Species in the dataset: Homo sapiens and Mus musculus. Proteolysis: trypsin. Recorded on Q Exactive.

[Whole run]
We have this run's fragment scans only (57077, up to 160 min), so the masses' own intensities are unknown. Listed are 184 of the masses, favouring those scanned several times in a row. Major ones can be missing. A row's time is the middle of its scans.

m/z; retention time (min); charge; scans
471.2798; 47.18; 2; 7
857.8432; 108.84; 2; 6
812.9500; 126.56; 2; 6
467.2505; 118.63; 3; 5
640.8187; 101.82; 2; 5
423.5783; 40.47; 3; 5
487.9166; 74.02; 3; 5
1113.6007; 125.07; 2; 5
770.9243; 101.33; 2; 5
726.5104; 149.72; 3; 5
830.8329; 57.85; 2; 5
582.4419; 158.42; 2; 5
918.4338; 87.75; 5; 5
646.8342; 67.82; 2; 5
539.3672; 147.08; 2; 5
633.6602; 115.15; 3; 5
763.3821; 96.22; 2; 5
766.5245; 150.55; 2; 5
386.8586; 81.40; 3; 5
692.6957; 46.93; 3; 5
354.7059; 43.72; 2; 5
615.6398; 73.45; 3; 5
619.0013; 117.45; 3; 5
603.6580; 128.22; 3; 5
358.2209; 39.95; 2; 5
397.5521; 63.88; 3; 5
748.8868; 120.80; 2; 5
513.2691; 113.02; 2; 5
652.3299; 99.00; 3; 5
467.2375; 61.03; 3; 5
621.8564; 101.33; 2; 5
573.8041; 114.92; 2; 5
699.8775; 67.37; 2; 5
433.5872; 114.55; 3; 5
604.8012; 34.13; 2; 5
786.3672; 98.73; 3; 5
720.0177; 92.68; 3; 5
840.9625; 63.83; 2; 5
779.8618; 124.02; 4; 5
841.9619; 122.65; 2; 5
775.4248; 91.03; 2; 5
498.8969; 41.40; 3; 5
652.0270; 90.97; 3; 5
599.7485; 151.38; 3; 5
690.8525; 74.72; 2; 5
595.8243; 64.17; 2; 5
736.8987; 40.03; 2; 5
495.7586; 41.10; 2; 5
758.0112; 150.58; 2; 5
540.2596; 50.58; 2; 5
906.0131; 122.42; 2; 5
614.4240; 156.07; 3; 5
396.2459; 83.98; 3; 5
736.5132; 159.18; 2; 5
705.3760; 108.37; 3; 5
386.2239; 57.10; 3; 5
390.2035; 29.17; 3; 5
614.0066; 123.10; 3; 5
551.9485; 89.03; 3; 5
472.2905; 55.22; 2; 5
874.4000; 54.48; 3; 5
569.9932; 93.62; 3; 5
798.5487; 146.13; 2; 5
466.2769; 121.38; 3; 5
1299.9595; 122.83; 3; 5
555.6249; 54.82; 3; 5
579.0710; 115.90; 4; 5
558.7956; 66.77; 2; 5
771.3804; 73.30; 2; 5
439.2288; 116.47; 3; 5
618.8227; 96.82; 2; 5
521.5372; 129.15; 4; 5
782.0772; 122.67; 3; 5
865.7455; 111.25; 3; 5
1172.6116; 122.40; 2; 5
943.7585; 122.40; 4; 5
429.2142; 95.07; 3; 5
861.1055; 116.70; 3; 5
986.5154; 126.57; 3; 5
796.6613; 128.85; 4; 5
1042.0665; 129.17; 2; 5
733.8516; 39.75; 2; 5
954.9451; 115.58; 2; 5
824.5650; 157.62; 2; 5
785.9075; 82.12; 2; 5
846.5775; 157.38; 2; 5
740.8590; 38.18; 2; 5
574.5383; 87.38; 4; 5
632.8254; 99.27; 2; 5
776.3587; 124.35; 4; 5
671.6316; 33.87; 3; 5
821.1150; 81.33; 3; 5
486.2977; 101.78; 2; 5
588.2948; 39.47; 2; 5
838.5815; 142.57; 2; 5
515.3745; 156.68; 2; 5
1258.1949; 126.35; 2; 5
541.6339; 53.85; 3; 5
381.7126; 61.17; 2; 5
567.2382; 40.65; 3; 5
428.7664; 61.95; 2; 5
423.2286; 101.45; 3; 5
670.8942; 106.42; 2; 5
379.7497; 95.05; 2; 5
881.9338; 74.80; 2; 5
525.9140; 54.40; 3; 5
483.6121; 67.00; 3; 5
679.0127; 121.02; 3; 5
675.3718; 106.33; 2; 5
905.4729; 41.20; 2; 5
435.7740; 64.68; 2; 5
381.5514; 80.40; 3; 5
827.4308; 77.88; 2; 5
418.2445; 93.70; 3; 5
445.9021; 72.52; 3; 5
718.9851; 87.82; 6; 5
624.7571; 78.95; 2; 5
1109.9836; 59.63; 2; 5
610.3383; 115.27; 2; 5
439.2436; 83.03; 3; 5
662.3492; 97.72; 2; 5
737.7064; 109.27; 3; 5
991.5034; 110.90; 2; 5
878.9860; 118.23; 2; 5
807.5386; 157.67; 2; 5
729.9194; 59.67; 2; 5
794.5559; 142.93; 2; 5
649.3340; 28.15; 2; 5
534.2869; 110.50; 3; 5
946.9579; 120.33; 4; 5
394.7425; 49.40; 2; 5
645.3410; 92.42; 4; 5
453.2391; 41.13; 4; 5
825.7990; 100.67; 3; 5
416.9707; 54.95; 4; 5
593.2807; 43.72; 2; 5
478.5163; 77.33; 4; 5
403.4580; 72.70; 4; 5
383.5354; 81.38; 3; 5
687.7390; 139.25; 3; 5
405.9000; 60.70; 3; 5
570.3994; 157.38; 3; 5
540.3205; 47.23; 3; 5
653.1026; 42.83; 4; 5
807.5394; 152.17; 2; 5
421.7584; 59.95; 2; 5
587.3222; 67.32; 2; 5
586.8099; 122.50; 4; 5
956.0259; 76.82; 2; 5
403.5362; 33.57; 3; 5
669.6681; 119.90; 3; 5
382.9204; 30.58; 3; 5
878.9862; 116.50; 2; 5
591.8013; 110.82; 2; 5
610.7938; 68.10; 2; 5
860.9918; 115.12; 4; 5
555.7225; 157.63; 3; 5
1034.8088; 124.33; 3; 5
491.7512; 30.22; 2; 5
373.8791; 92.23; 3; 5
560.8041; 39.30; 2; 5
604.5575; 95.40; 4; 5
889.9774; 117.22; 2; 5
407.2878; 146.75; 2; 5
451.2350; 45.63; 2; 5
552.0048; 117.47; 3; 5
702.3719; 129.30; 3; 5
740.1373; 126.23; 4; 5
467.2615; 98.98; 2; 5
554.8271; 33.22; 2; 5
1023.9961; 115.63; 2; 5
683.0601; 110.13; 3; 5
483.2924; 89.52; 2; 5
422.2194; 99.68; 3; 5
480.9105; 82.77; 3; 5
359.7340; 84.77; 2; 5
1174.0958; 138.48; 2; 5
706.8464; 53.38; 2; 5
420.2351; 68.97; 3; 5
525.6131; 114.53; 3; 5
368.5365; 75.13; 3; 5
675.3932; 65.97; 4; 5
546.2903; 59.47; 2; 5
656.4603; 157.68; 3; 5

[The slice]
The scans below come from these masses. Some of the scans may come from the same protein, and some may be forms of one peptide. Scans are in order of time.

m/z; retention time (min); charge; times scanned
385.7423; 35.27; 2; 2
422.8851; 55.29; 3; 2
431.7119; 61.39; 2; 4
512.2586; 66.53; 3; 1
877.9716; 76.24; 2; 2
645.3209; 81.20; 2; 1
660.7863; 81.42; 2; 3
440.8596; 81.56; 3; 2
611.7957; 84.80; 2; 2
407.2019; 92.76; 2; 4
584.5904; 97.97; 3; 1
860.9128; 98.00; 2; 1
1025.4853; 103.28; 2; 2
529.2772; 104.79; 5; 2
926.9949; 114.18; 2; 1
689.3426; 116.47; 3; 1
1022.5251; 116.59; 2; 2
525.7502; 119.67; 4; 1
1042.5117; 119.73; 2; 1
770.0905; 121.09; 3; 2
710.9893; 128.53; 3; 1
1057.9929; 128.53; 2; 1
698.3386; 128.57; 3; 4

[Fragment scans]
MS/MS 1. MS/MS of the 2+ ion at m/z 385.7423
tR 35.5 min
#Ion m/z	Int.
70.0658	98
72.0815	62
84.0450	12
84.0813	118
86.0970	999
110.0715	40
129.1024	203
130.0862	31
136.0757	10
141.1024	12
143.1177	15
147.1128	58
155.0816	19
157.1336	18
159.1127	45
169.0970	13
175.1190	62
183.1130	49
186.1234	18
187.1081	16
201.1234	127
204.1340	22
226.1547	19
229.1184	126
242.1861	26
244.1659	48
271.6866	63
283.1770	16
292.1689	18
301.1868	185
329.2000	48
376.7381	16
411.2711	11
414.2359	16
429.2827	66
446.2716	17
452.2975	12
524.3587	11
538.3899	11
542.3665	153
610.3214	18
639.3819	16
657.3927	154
Interpretation: LDLKGPK
Estimated confidence: doubtful, 35%
Not ruled out: IDIKGPK (doubtful, 30%); LDIKGPK (doubtful, 30%)
Mass alone cannot separate the I and L versions.
Explained peaks (best match): {"y1": 147.1128, "y2": 244.1659, "y3": 301.1868, "y4": 429.2827, "y5": 542.3665, "y5²⁺": 271.6866, "y6": 657.3927, "y6²⁺": 329.2000, "b2": 229.1184, "y1-H2O": 129.1024, "y1-NH3": 130.0862, "y2-H2O": 226.1547, "y3-H2O": 283.1770, "y4-H2O": 411.2711, "y6-H2O": 639.3819, "a2": 201.1234, "parent-H2O²⁺": 376.7381, "int. GP": 155.0816, "int. KG": 186.1234, "int. LK": 242.1861, "int. DLKG": 414.2359, "immonium P": 70.0658, "immonium K-NH3": 84.0813, "immonium L/I": 86.0970}

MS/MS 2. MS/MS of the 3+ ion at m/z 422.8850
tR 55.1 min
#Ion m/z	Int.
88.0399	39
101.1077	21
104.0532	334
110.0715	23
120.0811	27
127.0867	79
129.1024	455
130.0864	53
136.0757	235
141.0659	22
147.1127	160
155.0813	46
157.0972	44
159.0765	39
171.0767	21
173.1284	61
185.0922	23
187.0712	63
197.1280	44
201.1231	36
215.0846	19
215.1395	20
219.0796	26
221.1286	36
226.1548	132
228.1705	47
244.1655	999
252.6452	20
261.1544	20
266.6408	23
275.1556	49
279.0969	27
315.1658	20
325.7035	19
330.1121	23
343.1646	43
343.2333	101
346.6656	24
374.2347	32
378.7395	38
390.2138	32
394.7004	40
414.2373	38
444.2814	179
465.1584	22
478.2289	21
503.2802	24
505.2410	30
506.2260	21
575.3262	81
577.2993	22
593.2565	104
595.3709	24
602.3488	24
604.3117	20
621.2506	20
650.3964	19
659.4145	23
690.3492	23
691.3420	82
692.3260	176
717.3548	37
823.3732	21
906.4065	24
Interpretation: VKGEYDMTVPK
Estimated confidence: confident, 99%
Explained peaks: {"y1": 147.1127, "y2": 244.1655, "y3": 343.2333, "y4": 444.2814, "y5": 575.3262, "y6": 690.3492, "b2": 228.1705, "b4": 414.2373, "b5": 577.2993, "b6": 692.3260, "b6²⁺": 346.6656, "b7": 823.3732, "y1-H2O": 129.1024, "y1-NH3": 130.0864, "y2-H2O": 226.1548, "b8-H2O": 906.4065, "int. GE-CO": 159.0765, "int. TV-CO": 173.1284, "int. GE": 187.0712, "int. VP": 197.1280, "int. TV": 201.1231, "int. YD": 279.0969, "int. KGE": 315.1658, "int. GEYD": 465.1584, "int. KGEY": 478.2289, "immonium D": 88.0399, "immonium K": 101.1077, "immonium M": 104.0532, "immonium Y": 136.0757}

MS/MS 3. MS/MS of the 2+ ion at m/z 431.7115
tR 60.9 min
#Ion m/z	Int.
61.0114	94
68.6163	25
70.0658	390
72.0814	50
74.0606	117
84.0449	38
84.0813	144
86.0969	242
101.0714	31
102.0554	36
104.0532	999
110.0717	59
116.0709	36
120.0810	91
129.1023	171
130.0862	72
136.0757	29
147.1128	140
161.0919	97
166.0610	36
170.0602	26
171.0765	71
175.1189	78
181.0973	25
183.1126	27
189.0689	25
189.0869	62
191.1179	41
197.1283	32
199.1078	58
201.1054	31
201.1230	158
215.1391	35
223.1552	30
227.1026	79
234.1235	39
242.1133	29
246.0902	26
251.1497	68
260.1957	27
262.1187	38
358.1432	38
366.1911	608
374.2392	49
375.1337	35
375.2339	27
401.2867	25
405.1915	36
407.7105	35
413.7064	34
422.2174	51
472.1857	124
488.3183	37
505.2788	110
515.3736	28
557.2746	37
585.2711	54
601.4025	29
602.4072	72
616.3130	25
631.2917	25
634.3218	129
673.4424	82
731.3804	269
Interpretation: MPEMNIK
Estimated confidence: confident, 99%
Explained peaks: {"y1": 147.1128, "y2": 260.1957, "y3": 374.2392, "y4": 505.2788, "y5": 634.3218, "y6": 731.3804, "y6²⁺": 366.1911, "b3": 358.1432, "y1-H2O": 129.1023, "y1-NH3": 130.0862, "y5-H2O": 616.3130, "a2": 201.1054, "int. PE-CO": 199.1078, "int. PE": 227.1026, "int. MN": 246.0902, "int. EMN": 375.1337, "int. PEMN": 472.1857, "int. PEMNI": 585.2711, "immonium P": 70.0658, "immonium E-H2O": 84.0449, "immonium K-NH3": 84.0813, "immonium L/I": 86.0969, "immonium E": 102.0554, "immonium M": 104.0532}

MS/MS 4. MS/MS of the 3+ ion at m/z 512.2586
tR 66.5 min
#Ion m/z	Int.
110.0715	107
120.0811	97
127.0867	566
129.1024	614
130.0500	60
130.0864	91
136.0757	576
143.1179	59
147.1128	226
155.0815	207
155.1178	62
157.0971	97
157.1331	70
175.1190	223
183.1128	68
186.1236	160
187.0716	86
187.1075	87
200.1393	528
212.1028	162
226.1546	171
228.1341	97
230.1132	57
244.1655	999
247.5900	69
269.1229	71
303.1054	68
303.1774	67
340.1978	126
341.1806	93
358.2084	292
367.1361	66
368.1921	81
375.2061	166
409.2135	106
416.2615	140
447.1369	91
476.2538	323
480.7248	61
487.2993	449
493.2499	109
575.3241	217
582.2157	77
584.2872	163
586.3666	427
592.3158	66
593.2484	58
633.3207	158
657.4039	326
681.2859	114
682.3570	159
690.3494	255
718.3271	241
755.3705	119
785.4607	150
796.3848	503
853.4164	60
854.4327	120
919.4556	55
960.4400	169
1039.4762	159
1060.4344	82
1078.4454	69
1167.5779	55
Interpretation: GPNVKGEYDVTMPK
Estimated confidence: confident, 99%
Explained peaks: {"y1": 147.1128, "y2": 244.1655, "y3": 375.2061, "y4": 476.2538, "y5": 575.3241, "y6": 690.3494, "y7": 853.4164, "y9": 1039.4762, "y10": 1167.5779, "y10²⁺": 584.2872, "y13³⁺": 493.2499, "b2": 155.0815, "b3": 269.1229, "b4": 368.1921, "b7": 682.3570, "b9": 960.4400, "b9²⁺": 480.7248, "y1-H2O": 129.1024, "y1-NH3": 130.0864, "y2-H2O": 226.1546, "a2": 127.0867, "a4": 340.1978, "immonium Y": 136.0757}

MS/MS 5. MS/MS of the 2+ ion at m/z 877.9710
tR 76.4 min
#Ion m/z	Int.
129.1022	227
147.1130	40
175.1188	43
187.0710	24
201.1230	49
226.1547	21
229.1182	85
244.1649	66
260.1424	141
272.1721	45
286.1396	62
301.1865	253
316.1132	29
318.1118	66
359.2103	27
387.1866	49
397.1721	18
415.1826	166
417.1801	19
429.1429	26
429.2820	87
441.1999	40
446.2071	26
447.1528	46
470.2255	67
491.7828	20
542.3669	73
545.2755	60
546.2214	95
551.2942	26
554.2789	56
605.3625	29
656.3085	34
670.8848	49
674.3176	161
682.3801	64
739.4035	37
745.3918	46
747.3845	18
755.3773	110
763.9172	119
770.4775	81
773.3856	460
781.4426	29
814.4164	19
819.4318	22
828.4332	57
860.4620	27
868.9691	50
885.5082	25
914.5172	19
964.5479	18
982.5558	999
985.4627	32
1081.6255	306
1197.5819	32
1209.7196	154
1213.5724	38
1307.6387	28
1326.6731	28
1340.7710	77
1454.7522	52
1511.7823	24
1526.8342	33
Interpretation: VEGEMKVPDVEIKGPK
Estimated confidence: confident, 99%
Explained peaks: {"y1": 147.1130, "y2": 244.1649, "y3": 301.1865, "y4": 429.2820, "y5": 542.3669, "y7": 770.4775, "y8": 885.5082, "y9": 982.5558, "y9²⁺": 491.7828, "y10": 1081.6255, "y11": 1209.7196, "y11²⁺": 605.3625, "y12": 1340.7710, "y12²⁺": 670.8848, "y14": 1526.8342, "y14²⁺": 763.9172, "y15²⁺": 828.4332, "b2": 229.1182, "b3": 286.1396, "b4": 415.1826, "b5": 546.2214, "b6": 674.3176, "b7": 773.3856, "b9": 985.4627, "b11": 1213.5724, "b12": 1326.6731, "b13": 1454.7522, "b14": 1511.7823, "y1-H2O": 129.1022, "y2-H2O": 226.1547, "y9-H2O": 964.5479, "y15-H2O²⁺": 819.4318, "b4-H2O": 397.1721, "b6-H2O": 656.3085, "b7-H2O": 755.3773, "b14-H2O²⁺": 747.3845, "a2": 201.1230, "a4": 387.1866, "a7": 745.3918, "parent-H2O²⁺": 868.9691, "int. EG": 187.0710, "int. MK": 260.1424, "int. EGE": 316.1132, "int. GEM": 318.1118, "int. MKV": 359.2103, "int. PDVE": 441.1999, "int. GEMK": 446.2071, "int. EGEM": 447.1528, "int. PDVEI": 554.2789, "int. PDVEIK": 682.3801}

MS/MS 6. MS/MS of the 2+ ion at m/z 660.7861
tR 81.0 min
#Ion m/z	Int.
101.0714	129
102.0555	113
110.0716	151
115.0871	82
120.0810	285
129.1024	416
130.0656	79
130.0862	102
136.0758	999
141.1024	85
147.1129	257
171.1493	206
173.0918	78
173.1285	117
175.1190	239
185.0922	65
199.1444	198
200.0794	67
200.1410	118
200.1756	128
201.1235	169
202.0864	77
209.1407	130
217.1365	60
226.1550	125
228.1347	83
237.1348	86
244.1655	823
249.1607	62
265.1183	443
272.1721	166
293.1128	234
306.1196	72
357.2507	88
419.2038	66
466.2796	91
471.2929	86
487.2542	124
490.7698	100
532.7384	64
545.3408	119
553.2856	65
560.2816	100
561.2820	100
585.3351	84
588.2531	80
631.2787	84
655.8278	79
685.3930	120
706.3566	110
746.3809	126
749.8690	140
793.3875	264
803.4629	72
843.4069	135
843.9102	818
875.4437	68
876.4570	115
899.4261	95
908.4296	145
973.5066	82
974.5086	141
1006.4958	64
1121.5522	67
Interpretation: AEGPEVDVNLPK plus an iron(III) ion in place of three protons (+52.911 Da), site not determined
Estimated confidence: tentative, 40%
Not ruled out: something unlisted (tentative, 60%)
Explained peaks: {"y1": 147.1129, "y2": 244.1655, "y3": 357.2507, "y4": 471.2929, "y6": 685.3930, "y1-H2O": 129.1024, "y1-NH3": 130.0862, "y2-H2O": 226.1550, "a2": 173.0918, "immonium E": 102.0555}

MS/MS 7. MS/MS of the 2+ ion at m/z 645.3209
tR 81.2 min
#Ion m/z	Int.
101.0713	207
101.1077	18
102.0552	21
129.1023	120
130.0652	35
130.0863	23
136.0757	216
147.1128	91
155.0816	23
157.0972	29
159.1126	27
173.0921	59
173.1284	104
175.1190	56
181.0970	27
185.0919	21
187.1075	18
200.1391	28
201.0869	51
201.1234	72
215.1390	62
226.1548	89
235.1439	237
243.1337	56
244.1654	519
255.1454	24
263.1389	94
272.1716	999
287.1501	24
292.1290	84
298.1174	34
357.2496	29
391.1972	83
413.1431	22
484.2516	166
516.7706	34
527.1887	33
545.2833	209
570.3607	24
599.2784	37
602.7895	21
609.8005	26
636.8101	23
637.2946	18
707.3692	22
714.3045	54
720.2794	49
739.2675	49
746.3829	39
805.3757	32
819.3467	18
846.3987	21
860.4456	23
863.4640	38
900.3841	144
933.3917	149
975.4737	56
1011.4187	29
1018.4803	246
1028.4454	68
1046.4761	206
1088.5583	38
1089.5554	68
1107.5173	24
Interpretation: AEGPEVDVNLPK, carrying a sodium ion in place of a proton (+21.982 Da) at an undetermined site
Estimated confidence: fairly confident, 90%
Explained peaks: {"y1": 147.1128, "y2": 244.1654, "y3": 357.2496, "y5": 570.3607, "y6": 707.3692, "y9²⁺": 516.7706, "y10": 1089.5554, "y10²⁺": 545.2833, "y11²⁺": 609.8005, "b2": 201.0869, "b7": 720.2794, "b8": 819.3467, "b9": 933.3917, "b10": 1046.4761, "y1-H2O": 129.1023, "y1-NH3": 130.0863, "y2-H2O": 226.1548, "a2": 173.0921, "a10": 1018.4803, "parent-NH3²⁺": 636.8101, "immonium K": 101.1077, "immonium E": 102.0552}

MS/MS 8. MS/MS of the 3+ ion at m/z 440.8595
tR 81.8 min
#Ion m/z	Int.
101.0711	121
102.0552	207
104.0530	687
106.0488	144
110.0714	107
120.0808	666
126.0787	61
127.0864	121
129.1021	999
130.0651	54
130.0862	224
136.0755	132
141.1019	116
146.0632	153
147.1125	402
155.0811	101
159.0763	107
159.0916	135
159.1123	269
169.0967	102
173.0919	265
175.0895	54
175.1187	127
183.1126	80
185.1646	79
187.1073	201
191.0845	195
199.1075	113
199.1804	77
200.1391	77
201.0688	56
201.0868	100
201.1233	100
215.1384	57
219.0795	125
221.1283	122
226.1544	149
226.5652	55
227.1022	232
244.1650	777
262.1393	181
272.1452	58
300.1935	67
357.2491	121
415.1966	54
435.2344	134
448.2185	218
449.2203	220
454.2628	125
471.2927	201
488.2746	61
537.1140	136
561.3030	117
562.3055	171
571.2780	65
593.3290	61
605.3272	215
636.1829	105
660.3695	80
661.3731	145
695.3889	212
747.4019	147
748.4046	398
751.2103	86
Relative to scan 7, the neutral mass is about 30.93 Da heavier. Shared peaks include scan 7's b2, y1, y2 and y3. Shifted by that mass: that scan's b7 to 751.2103.
Interpretation: AEGPEVDVNLPK with an iron(III) ion in place of three protons (+52.911 Da) (unlocalised)
Estimated confidence: fairly confident, 90%
Explained peaks: {"y1": 147.1125, "y2": 244.1650, "y3": 357.2491, "y4": 471.2927, "b2": 201.0868, "b5": 537.1140, "b6": 636.1829, "b7": 751.2103, "y1-H2O": 129.1021, "y1-NH3": 130.0862, "y2-H2O": 226.1544, "y4-NH3": 454.2628, "a2": 173.0919, "immonium E": 102.0552}

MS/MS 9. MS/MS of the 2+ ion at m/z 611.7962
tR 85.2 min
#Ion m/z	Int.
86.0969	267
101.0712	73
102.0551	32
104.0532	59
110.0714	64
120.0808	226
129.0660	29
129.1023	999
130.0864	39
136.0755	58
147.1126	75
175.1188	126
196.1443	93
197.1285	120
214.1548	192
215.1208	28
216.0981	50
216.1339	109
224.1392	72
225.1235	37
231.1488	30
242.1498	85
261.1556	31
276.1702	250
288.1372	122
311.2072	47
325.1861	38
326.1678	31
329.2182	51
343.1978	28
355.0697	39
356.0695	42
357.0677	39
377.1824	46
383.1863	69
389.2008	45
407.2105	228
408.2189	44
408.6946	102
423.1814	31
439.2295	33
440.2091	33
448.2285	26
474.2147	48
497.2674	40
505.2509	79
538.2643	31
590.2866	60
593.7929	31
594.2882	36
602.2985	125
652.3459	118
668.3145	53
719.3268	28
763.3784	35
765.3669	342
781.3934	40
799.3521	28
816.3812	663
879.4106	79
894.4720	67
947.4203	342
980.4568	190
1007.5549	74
Interpretation: FKMPEMHFR
Estimated confidence: confident, 99%
Explained peaks: {"y1": 175.1188, "y4": 590.2866, "y5": 719.3268, "y6": 816.3812, "y6²⁺": 408.6946, "y7": 947.4203, "y7²⁺": 474.2147, "y8²⁺": 538.2643, "b2": 276.1702, "b3": 407.2105, "y6-NH3": 799.3521, "b3-H2O": 389.2008, "immonium E": 102.0551, "immonium M": 104.0532, "immonium H": 110.0714, "immonium F": 120.0808}

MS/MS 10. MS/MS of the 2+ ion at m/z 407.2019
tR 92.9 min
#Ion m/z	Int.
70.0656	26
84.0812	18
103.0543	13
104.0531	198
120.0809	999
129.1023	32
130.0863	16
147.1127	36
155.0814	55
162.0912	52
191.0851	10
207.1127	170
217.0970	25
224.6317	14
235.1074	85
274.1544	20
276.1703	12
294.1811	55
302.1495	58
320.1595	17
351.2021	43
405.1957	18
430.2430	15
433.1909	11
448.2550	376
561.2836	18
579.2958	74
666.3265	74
Interpretation: FSMPGFK
Estimated confidence: confident, 99%
Explained peaks: {"y1": 147.1127, "y2": 294.1811, "y3": 351.2021, "y4": 448.2550, "y4²⁺": 224.6317, "y5": 579.2958, "y6": 666.3265, "b2": 235.1074, "y1-H2O": 129.1023, "y1-NH3": 130.0863, "y2-H2O": 276.1703, "y4-H2O": 430.2430, "b2-H2O": 217.0970, "a2": 207.1127, "int. PG": 155.0814, "int. PGF": 302.1495, "int. MPGF": 433.1909, "immonium P": 70.0656, "immonium K-NH3": 84.0812, "immonium M": 104.0531, "immonium F": 120.0809}

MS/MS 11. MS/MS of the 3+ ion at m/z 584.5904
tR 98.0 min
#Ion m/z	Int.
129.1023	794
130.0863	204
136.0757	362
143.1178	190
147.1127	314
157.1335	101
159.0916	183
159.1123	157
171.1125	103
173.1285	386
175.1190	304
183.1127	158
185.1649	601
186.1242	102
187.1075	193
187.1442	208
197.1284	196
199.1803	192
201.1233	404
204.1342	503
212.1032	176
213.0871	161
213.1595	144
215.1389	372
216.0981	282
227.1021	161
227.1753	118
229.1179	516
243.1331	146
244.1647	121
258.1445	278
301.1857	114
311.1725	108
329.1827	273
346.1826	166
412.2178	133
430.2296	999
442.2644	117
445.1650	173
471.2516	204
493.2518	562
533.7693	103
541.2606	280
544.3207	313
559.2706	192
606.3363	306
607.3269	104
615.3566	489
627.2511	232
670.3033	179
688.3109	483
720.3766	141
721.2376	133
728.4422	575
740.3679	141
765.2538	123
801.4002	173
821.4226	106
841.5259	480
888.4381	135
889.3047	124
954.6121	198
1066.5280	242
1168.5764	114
Interpretation: IDVTAPDVSIEEPEGK plus an iron(III) ion in place of three protons (+52.911 Da), site not determined
Estimated confidence: fairly confident, 90%
Explained peaks: {"y1": 147.1127, "y2": 204.1342, "y4": 430.2296, "y5": 559.2706, "y6": 688.3109, "y7": 801.4002, "y8": 888.4381, "b2": 229.1179, "b7": 765.2538, "y1-H2O": 129.1023, "y1-NH3": 130.0863, "y2-H2O": 186.1242, "y2-NH3": 187.1075, "y4-H2O": 412.2178, "y5-H2O": 541.2606, "y6-H2O": 670.3033, "a2": 201.1233}

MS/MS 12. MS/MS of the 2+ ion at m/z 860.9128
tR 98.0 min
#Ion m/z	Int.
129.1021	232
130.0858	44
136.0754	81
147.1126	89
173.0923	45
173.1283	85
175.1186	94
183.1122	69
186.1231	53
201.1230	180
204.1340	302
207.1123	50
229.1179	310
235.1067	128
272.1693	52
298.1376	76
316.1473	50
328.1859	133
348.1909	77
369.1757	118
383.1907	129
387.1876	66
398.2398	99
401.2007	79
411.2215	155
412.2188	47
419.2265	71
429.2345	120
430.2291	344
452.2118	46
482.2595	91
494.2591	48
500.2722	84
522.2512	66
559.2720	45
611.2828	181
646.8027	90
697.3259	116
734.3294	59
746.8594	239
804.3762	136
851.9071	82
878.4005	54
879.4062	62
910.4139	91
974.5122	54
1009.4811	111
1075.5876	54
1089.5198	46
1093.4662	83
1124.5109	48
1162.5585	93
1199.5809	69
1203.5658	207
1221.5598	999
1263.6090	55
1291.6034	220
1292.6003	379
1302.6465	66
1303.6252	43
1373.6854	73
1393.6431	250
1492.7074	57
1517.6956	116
Against scan 11, the neutral mass is about 30.94 Da lighter. Shared peaks include scan 11's b2, y1, y2, y4 and y5. Moved by the same mass: scan 11's b7 to 734.3294.
Interpretation: IDVTAPDVSIEEPEGK plus a sodium ion in place of a proton (+21.982 Da), site not determined
Estimated confidence: fairly confident, 90%
Explained peaks: {"y1": 147.1126, "y2": 204.1340, "y4": 430.2291, "y5": 559.2720, "y10": 1124.5109, "y11": 1221.5598, "y11²⁺": 611.2828, "y12": 1292.6003, "y12²⁺": 646.8027, "y13": 1393.6431, "y13²⁺": 697.3259, "y14": 1492.7074, "y14²⁺": 746.8594, "y15²⁺": 804.3762, "b2": 229.1179, "b3": 328.1859, "b4": 429.2345, "b5": 500.2722, "b7": 734.3294, "b11": 1162.5585, "b12": 1291.6034, "b14": 1517.6956, "y1-H2O": 129.1021, "y1-NH3": 130.0858, "y2-H2O": 186.1231, "y3-NH3": 316.1473, "y4-H2O": 412.2188, "b4-H2O": 411.2215, "b5-H2O": 482.2595, "a2": 201.1230, "a12": 1263.6090, "parent-H2O²⁺": 851.9071, "int. TA": 173.0923, "int. DVTA": 387.1876}

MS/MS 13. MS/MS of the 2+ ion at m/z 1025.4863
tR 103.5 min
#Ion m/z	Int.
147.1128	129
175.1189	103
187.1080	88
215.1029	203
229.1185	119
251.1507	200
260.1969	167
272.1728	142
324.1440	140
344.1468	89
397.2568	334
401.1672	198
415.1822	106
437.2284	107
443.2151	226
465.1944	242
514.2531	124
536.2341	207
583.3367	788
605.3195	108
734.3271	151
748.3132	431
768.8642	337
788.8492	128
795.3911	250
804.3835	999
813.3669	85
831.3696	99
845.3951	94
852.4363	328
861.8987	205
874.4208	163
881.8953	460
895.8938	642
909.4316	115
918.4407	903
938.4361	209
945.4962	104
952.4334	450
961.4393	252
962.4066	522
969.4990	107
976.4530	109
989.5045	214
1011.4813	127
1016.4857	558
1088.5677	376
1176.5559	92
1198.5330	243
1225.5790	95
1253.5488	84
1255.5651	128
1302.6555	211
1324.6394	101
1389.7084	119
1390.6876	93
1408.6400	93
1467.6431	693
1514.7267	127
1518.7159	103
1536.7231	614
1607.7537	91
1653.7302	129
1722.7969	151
Interpretation: VDIDAPDVDVHGPDWHLK with a sodium ion in place of a proton (+21.982 Da) (unlocalised)
Estimated confidence: fairly confident, 90%
Explained peaks: {"y1": 147.1128, "y2": 260.1969, "y3": 397.2568, "y4": 583.3367, "y7": 852.4363, "y8": 989.5045, "y9": 1088.5677, "y11": 1302.6555, "y13": 1536.7231, "y13²⁺": 768.8642, "y14": 1607.7537, "y14²⁺": 804.3835, "y15": 1722.7969, "y15²⁺": 861.8987, "y16²⁺": 918.4407, "b2": 215.1029, "b4": 443.2151, "b5": 514.2531, "b7": 748.3132, "b9": 962.4066, "b11": 1198.5330, "b12": 1255.5651, "b14": 1467.6431, "b14²⁺": 734.3271, "b15": 1653.7302, "b16²⁺": 895.8938, "b17²⁺": 952.4334, "y13-H2O": 1518.7159, "y16-H2O²⁺": 909.4316, "a2": 187.1080, "parent-H2O²⁺": 1016.4857, "int. DI": 229.1185, "int. HL": 251.1507, "int. WH": 324.1440, "int. DID": 344.1468, "int. DIDA": 415.1822, "int. WHL": 437.2284}

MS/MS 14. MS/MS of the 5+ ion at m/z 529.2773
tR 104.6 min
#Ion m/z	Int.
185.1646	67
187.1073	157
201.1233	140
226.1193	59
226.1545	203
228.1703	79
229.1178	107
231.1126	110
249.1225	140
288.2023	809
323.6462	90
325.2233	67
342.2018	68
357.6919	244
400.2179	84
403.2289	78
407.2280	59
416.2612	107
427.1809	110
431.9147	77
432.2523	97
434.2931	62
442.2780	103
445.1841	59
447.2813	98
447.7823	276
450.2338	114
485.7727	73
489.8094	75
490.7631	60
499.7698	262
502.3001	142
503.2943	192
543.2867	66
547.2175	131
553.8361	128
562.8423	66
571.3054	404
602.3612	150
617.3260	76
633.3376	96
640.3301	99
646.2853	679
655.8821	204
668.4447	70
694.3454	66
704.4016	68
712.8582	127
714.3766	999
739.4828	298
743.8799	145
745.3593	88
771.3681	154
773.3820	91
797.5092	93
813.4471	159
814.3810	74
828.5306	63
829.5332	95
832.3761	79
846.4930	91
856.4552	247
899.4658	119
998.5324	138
Interpretation: MKGN[Deamidated]VDISAPKIEGEMQVPDVDIR
Estimated confidence: tentative, 50%
Not ruled out: MKGNVDISAPKIEGEMQVPDVDIR selected as M+1 (tentative, 40%)
A deamidated peptide is hard to tell from a heavier isotope of the unmodified one.
Explained peaks (best match): {"y2": 288.2023, "y3": 403.2289, "y4": 502.3001, "y5": 617.3260, "y6": 714.3766, "y6²⁺": 357.6919, "y7": 813.4471, "y7²⁺": 407.2280, "b6": 646.2853, "b6²⁺": 323.6462, "b14-NH3²⁺": 712.8582, "int. KGN[Deamidated]V": 400.2179, "int. PDVD": 427.1809}

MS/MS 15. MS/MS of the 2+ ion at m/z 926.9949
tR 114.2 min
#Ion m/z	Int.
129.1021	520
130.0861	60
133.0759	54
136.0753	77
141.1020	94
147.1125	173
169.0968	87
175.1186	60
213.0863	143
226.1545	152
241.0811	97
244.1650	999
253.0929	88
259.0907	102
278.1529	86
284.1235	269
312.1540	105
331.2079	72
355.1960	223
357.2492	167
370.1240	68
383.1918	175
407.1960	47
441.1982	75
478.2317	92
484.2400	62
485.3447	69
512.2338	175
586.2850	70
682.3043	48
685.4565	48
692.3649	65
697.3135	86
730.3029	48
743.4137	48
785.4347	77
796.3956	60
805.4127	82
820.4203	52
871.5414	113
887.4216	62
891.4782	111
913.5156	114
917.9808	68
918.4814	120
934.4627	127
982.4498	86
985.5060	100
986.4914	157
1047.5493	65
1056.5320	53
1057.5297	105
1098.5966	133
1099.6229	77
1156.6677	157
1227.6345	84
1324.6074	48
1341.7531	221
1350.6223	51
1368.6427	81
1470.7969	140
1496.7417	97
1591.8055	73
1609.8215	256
Interpretation: APDVEGQGLDWSLKIPK
Estimated confidence: confident, 99%
Explained peaks: {"y1": 147.1125, "y2": 244.1650, "y3": 357.2492, "y4": 485.3447, "y6": 685.4565, "y7": 871.5414, "y10": 1156.6677, "y12": 1341.7531, "y13": 1470.7969, "y14²⁺": 785.4347, "y16²⁺": 891.4782, "b2": 169.0968, "b3": 284.1235, "b4": 383.1918, "b5": 512.2338, "b7": 697.3135, "b10": 982.4498, "b13": 1368.6427, "b14": 1496.7417, "b15": 1609.8215, "b15²⁺": 805.4127, "y1-H2O": 129.1021, "y1-NH3": 130.0861, "y2-H2O": 226.1545, "b13-H2O": 1350.6223, "b15-H2O": 1591.8055, "a2": 141.1020, "a4": 355.1960, "a5": 484.2400, "parent-H2O²⁺": 917.9808, "parent-NH3²⁺": 918.4814, "int. PD": 213.0863, "int. PDV": 312.1540, "int. PDVE": 441.1982}
Likely interfering peptide: QPSKEEEEEEEEEQLNQTLAEMK (3+), giving y2 278.1529, y3 407.1960, y4 478.2317, y6 692.3649, y7 820.4203, y8 934.4627, y9 1047.5493

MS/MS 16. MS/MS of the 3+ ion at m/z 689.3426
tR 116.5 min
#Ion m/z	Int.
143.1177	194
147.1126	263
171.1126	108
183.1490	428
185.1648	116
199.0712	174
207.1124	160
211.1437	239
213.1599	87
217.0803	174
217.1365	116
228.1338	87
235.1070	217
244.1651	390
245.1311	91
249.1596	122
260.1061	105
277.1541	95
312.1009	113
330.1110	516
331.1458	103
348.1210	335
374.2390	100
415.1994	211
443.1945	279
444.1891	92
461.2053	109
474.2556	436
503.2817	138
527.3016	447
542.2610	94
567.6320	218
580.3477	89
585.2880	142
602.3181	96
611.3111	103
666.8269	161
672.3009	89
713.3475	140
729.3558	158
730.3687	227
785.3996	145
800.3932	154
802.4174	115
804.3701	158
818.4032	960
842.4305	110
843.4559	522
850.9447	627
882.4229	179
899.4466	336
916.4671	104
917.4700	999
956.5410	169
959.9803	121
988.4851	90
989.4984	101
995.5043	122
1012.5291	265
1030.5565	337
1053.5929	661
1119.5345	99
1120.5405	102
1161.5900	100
Interpretation: FSMPSLKGEGPEVDVNLPK + a sodium ion in place of a proton (+21.982 Da) (site open)
Estimated confidence: tentative, 40%
Not ruled out: something unlisted (tentative, 60%)
Explained peaks: {"y1": 147.1126, "y2": 244.1651, "y15²⁺": 802.4174, "y16²⁺": 850.9447, "y16³⁺": 567.6320, "y17²⁺": 916.4671, "y17³⁺": 611.3111, "y18²⁺": 959.9803, "b2": 235.1070, "y8-H2O": 917.4700, "y16-NH3²⁺": 842.4305, "a2": 207.1124}

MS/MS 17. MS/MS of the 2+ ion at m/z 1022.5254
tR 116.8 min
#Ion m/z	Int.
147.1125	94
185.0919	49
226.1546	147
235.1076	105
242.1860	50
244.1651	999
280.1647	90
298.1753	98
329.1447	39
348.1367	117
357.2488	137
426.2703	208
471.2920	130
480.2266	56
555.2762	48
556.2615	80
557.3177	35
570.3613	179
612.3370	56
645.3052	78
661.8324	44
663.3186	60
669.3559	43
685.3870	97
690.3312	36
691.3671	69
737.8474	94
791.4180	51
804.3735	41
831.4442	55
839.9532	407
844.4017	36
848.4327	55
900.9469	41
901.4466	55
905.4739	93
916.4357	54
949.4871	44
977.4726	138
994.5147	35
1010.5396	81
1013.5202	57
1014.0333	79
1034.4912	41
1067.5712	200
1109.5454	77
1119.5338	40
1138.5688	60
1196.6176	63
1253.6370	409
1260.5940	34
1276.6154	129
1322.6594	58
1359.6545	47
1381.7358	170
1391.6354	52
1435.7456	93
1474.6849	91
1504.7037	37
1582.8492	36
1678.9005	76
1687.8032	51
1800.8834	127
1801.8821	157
Interpretation: FSMPSLKGEGPEVDVNLPK
Estimated confidence: confident, 99%
Explained peaks: {"y1": 147.1125, "y2": 244.1651, "y3": 357.2488, "y4": 471.2920, "y5": 570.3613, "y6": 685.3870, "y10": 1067.5712, "y11": 1196.6176, "y12": 1253.6370, "y13": 1381.7358, "y13²⁺": 691.3671, "y16": 1678.9005, "y16²⁺": 839.9532, "y17²⁺": 905.4739, "b2": 235.1076, "b6": 663.3186, "b7": 791.4180, "b8": 848.4327, "b9": 977.4726, "b10": 1034.4912, "b12": 1260.5940, "b13": 1359.6545, "b14": 1474.6849, "b14²⁺": 737.8474, "b16": 1687.8032, "b16²⁺": 844.4017, "b17": 1800.8834, "b17²⁺": 900.9469, "y2-H2O": 226.1546, "y16-NH3²⁺": 831.4442, "b3-H2O": 348.1367, "b6-H2O": 645.3052, "a9": 949.4871, "parent-H2O²⁺": 1013.5202, "int. PS": 185.0919, "int. LK": 242.1860, "int. PSL-H2O": 280.1647, "int. PSL": 298.1753, "int. DVN": 329.1447, "int. PSLK": 426.2703, "int. PSLKGE": 612.3370, "b17²⁺ M+1": 901.4466, "b17 M+1": 1801.8821}

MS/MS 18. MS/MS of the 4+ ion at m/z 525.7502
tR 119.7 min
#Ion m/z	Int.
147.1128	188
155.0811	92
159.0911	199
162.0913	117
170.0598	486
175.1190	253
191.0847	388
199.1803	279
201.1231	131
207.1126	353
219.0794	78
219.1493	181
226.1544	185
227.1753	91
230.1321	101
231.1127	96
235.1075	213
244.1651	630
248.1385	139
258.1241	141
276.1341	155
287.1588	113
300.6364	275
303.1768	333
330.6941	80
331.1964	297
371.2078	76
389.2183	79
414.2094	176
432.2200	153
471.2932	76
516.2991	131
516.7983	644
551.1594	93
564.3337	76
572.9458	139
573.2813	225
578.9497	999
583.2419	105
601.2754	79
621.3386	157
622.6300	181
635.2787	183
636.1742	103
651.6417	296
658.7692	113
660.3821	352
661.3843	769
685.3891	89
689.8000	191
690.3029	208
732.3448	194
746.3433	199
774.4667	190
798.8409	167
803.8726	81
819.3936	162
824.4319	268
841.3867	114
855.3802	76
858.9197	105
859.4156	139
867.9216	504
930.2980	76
Interpretation: no peptide assigned

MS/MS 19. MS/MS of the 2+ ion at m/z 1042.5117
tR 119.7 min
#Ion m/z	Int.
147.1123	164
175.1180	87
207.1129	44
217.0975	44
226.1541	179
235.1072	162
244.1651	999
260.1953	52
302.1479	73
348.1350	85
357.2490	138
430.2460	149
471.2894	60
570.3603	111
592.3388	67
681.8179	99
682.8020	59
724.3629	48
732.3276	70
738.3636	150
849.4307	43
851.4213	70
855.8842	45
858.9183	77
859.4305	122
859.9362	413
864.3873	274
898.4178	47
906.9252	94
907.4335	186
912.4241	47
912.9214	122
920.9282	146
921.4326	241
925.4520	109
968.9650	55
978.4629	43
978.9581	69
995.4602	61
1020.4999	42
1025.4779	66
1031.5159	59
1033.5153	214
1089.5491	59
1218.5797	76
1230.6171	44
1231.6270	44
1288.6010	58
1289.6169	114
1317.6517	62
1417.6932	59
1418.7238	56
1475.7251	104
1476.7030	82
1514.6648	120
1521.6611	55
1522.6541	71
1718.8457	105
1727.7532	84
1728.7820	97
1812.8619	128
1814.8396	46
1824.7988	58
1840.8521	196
Relative to scan 7, this peptide measures about 794.38 Da heavier. Recurring here: that scan's y1, y2, y3, y5 and y10. Moved by the same mass: that scan's b2 to 995.4602 (b9 here), b7 to 1514.6648 (b14 here), b9 to 1727.7532 (b16 here), b10 to 1840.8521 (b17 here).
Interpretation: FSMPGFKAEGPEVDVNLPK with a sodium ion in place of a proton (+21.982 Da); the site is not settled
Estimated confidence: fairly confident, 90%
Explained peaks: {"y1": 147.1123, "y2": 244.1651, "y3": 357.2490, "y4": 471.2894, "y5": 570.3603, "y10": 1089.5491, "y11": 1218.5797, "y12": 1289.6169, "y16": 1718.8457, "y16²⁺": 859.9362, "y17²⁺": 925.4520, "y18²⁺": 968.9650, "b2": 235.1072, "b9": 995.4602, "b14": 1514.6648, "b16": 1727.7532, "b16²⁺": 864.3873, "b17": 1840.8521, "b17²⁺": 920.9282, "y2-H2O": 226.1541, "y16-NH3²⁺": 851.4213, "b2-H2O": 217.0975, "b3-H2O": 348.1350, "b16-NH3²⁺": 855.8842, "b17-NH3²⁺": 912.4241, "a2": 207.1129, "a17": 1812.8619, "parent-H2O²⁺": 1033.5153, "int. PGF": 302.1479, "int. PGFK": 430.2460, "b17²⁺ M+1": 921.4326}

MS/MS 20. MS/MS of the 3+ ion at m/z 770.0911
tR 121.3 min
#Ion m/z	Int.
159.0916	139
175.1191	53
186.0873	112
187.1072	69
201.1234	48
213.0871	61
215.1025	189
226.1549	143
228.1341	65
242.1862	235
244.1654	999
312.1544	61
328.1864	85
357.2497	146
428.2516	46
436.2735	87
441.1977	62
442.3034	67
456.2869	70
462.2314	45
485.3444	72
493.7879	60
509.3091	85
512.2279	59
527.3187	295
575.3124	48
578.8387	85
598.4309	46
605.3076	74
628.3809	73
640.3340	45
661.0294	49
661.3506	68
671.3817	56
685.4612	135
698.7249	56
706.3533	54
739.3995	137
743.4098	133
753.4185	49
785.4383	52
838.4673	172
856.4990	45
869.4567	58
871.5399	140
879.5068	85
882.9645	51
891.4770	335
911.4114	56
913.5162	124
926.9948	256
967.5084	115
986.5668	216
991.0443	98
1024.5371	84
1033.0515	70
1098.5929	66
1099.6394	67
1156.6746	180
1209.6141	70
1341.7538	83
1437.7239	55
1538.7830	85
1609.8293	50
Relative to scan 15, the neutral mass is about 455.28 Da heavier. Recurring here: scan 15's y3, y4, y6, y7, y10, y12, y14²⁺ and y16²⁺. Moved by the same mass, divided by the ion's charge: that scan's b3 to 739.3995 (b7 here), b4 to 838.4673 (b8 here), b5 to 967.5084 (b9 here), b10 to 1437.7239 (b14 here), b15²⁺ to 1033.0515 (b19²⁺ here).
Interpretation: VDIKAPDVEGQGLDWSLKIPK
Estimated confidence: confident, 99%
Explained peaks: {"y2": 244.1654, "y3": 357.2497, "y4": 485.3444, "y5": 598.4309, "y6": 685.4612, "y7": 871.5399, "y7²⁺": 436.2735, "y8": 986.5668, "y8²⁺": 493.7879, "y10": 1156.6746, "y10²⁺": 578.8387, "y12": 1341.7538, "y12²⁺": 671.3817, "y14²⁺": 785.4383, "y16²⁺": 891.4770, "y17²⁺": 926.9948, "y18²⁺": 991.0443, "y18³⁺": 661.0294, "y19³⁺": 698.7249, "b2": 215.1025, "b3": 328.1864, "b4": 456.2869, "b5": 527.3187, "b7": 739.3995, "b8": 838.4673, "b9": 967.5084, "b10": 1024.5371, "b12": 1209.6141, "b12²⁺": 605.3076, "b14": 1437.7239, "b19²⁺": 1033.0515, "y2-H2O": 226.1549, "y16-NH3²⁺": 882.9645, "b5-H2O": 509.3091, "a2": 187.1072, "int. GQ": 186.0873, "int. SL": 201.1234, "int. PD": 213.0871, "int. IK": 242.1862, "int. PDV": 312.1544, "int. DIKA": 428.2516, "int. PDVE": 441.1977, "int. SLKI": 442.3034, "immonium W": 159.0916}

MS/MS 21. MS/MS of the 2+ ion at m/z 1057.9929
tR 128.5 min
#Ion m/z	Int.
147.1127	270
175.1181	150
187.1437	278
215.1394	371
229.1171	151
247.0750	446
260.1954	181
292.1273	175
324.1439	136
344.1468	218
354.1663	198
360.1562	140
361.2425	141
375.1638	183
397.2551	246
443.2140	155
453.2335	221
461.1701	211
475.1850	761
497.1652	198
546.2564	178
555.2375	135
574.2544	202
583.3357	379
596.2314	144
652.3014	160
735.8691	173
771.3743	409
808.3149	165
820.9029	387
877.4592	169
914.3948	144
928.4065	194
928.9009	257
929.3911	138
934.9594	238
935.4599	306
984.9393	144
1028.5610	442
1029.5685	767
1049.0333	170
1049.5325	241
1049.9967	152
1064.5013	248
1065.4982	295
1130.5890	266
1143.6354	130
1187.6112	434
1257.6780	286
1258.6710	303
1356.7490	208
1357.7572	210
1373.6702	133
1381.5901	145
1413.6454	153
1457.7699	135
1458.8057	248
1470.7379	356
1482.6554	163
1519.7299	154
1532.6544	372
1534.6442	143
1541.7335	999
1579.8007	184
Interpretation: MDIDVPDVEVQGPDWHLK, carrying a sodium ion in place of a proton (+21.982 Da) at an undetermined site
Estimated confidence: fairly confident, 90%
Explained peaks: {"y1": 147.1127, "y2": 260.1954, "y3": 397.2551, "y4": 583.3357, "y13": 1541.7335, "y13²⁺": 771.3743, "y14²⁺": 820.9029, "y16²⁺": 934.9594, "b2": 247.0750, "b3": 360.1562, "b4": 475.1850, "b5": 574.2544, "b7": 808.3149, "b14": 1532.6544, "b16²⁺": 928.4065, "b17²⁺": 984.9393, "a5": 546.2564, "int. DID": 344.1468, "int. DIDV": 443.2140, "b16²⁺ M+1": 928.9009, "y16²⁺ M+1": 935.4599}

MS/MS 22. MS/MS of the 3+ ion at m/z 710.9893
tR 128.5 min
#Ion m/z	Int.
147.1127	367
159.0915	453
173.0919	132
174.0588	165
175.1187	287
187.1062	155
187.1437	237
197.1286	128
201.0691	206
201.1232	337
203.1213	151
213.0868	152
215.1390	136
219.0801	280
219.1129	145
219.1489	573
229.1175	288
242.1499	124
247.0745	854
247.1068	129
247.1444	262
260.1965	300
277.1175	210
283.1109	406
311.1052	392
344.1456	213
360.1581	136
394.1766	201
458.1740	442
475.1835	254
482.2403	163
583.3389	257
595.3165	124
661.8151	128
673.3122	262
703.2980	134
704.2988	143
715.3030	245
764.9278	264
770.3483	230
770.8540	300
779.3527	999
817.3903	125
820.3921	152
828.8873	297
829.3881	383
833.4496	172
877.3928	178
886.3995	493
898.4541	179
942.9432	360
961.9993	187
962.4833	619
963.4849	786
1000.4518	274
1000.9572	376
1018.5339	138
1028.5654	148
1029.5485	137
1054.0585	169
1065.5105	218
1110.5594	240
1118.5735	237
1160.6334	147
Against scan 21, this peptide measures about 15.97 Da heavier. Recurring here: scan 21's b2, b3, b4, y1, y2 and y4. Moved by the same mass, divided by the ion's charge: that scan's y13²⁺ to 779.3527, y14²⁺ to 828.8873, y16²⁺ to 942.9432.
Interpretation: MDIDVPDVEVQGPDWHLK with a calcium ion in place of two protons (+37.947 Da) (unlocalised)
Estimated confidence: fairly confident, 90%
Explained peaks: {"y1": 147.1127, "y2": 260.1965, "y4": 583.3389, "y11²⁺": 673.3122, "y13²⁺": 779.3527, "y14²⁺": 828.8873, "y15²⁺": 886.3995, "y16²⁺": 942.9432, "y17²⁺": 1000.4518, "b2": 247.0745, "b3": 360.1581, "b4": 475.1835, "y13-H2O²⁺": 770.3483, "y15-H2O²⁺": 877.3928, "a2": 219.0801, "int. DID": 344.1456, "immonium W": 159.0915, "y13-H2O²⁺ M+1": 770.8540, "y14²⁺ M+1": 829.3881, "y17²⁺ M+1": 1000.9572}

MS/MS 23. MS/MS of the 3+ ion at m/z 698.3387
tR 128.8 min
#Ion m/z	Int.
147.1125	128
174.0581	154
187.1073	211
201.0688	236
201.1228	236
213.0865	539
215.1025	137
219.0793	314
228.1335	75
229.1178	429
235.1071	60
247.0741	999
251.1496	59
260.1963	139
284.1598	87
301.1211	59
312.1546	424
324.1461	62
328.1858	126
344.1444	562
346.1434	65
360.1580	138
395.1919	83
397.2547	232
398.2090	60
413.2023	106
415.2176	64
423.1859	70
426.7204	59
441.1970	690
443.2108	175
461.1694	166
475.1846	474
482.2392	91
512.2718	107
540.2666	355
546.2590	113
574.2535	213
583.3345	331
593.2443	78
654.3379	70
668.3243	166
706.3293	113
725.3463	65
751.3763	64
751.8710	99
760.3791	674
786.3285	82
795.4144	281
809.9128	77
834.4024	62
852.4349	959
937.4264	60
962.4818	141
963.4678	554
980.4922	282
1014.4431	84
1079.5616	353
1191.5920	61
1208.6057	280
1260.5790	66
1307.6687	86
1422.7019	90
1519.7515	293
Against scan 21, the neutral mass is about 21.98 Da lighter. Recurring here: that scan's b2, b3, b4, b5, y1, y2, y3 and y4. Shifted by that mass, divided by the ion's charge: scan 21's b7 to 786.3285, y13 to 1519.7515, y13²⁺ to 760.3791, y14²⁺ to 809.9128.
Interpretation: MDIDVPDVEVQGPDWHLK
Estimated confidence: confident, 99%
Explained peaks: {"y1": 147.1125, "y2": 260.1963, "y3": 397.2547, "y4": 583.3345, "y6": 795.4144, "y6²⁺": 398.2090, "y7": 852.4349, "y7²⁺": 426.7204, "y8": 980.4922, "y9": 1079.5616, "y10": 1208.6057, "y11": 1307.6687, "y11²⁺": 654.3379, "y12": 1422.7019, "y13": 1519.7515, "y13²⁺": 760.3791, "y14²⁺": 809.9128, "b2": 247.0741, "b3": 360.1580, "b4": 475.1846, "b5": 574.2535, "b7": 786.3285, "b9": 1014.4431, "y8-H2O": 962.4818, "y8-NH3": 963.4678, "y8-NH3²⁺": 482.2392, "y13-H2O²⁺": 751.3763, "y13-NH3²⁺": 751.8710, "a2": 219.0793, "a5": 546.2590, "int. DV-CO": 187.1073, "int. DI-CO": 201.1228, "int. PD": 213.0865, "int. DV": 215.1025, "int. VQ": 228.1335, "int. DI": 229.1178, "int. HL": 251.1496, "int. DVP": 312.1546, "int. WH": 324.1461, "int. IDV": 328.1858, "int. DID": 344.1444, "int. PDVE": 441.1970, "int. DIDV": 443.2108, "int. PDVEV": 540.2666, "int. PDVEVQ": 668.3243}

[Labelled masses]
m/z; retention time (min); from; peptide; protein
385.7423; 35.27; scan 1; LDLKGPK (I or L uncertain); AHNAK (or a close relative)
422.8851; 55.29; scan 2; VKGEYDMTVPK; AHNAK
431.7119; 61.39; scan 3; MPEMNIK; AHNAK
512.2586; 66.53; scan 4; GPNVKGEYDVTMPK; AHNAK
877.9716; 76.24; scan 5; VEGEMKVPDVEIKGPK; AHNAK
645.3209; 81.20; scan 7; AEGPEVDVNLPK, carrying a sodium ion in place of a proton (+21.982 Da) at an undetermined site; AHNAK
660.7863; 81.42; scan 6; AEGPEVDVNLPK plus an iron(III) ion in place of three protons (+52.911 Da), site not determined (only a guess); AHNAK, if the peptide is right
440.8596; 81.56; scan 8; AEGPEVDVNLPK with an iron(III) ion in place of three protons (+52.911 Da); the site is not settled; AHNAK
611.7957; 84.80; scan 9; FKMPEMHFR; AHNAK
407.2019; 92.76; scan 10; FSMPGFK; AHNAK
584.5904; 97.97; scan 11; IDVTAPDVSIEEPEGK plus an iron(III) ion in place of three protons (+52.911 Da), site not determined; AHNAK
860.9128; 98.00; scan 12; IDVTAPDVSIEEPEGK with a sodium ion in place of a proton (+21.982 Da) (unlocalised); AHNAK
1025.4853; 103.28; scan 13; VDIDAPDVDVHGPDWHLK + a sodium ion in place of a proton (+21.982 Da) (site open); AHNAK
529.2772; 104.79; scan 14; MKGN[Deamidated]VDISAPKIEGEMQVPDVDIR (uncertain); AHNAK
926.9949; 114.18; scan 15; APDVEGQGLDWSLKIPK; AHNAK
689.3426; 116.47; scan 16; FSMPSLKGEGPEVDVNLPK and a sodium ion in place of a proton (+21.982 Da), position not fixed by the fragments (only a guess); AHNAK, if the peptide is right
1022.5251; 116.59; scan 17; FSMPSLKGEGPEVDVNLPK; AHNAK
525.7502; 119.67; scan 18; unknown; -
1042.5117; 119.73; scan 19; FSMPGFKAEGPEVDVNLPK, carrying a sodium ion in place of a proton (+21.982 Da) at an undetermined site; AHNAK
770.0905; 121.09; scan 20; VDIKAPDVEGQGLDWSLKIPK; AHNAK
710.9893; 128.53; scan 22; MDIDVPDVEVQGPDWHLK, carrying a calcium ion in place of two protons (+37.947 Da) at an undetermined site; AHNAK
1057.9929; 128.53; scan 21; MDIDVPDVEVQGPDWHLK with a sodium ion in place of a proton (+21.982 Da) (unlocalised); AHNAK
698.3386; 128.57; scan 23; MDIDVPDVEVQGPDWHLK; AHNAK

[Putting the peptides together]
- Scans 1, 2, 3, 4, 5, 7, 8, 9, 10, 11, 12, 13, 14, 15, 17, 19, 20, 21, 22 and 23: 16 peptides of Neuroblast differentiation-associated protein AHNAK (AHNAK, Q09666). These scans cover residues 731-748, 764-775, 785-800, 808-814, 829-842, 859-876, 885-903, 960-970, 1055-1063, 1074-1104, 1108-1128, 1134-1152 and 1220-1235 of its 5890 residues. 1 of the peptides could also come from a close relative. Scans 6 and 16 may belong here too.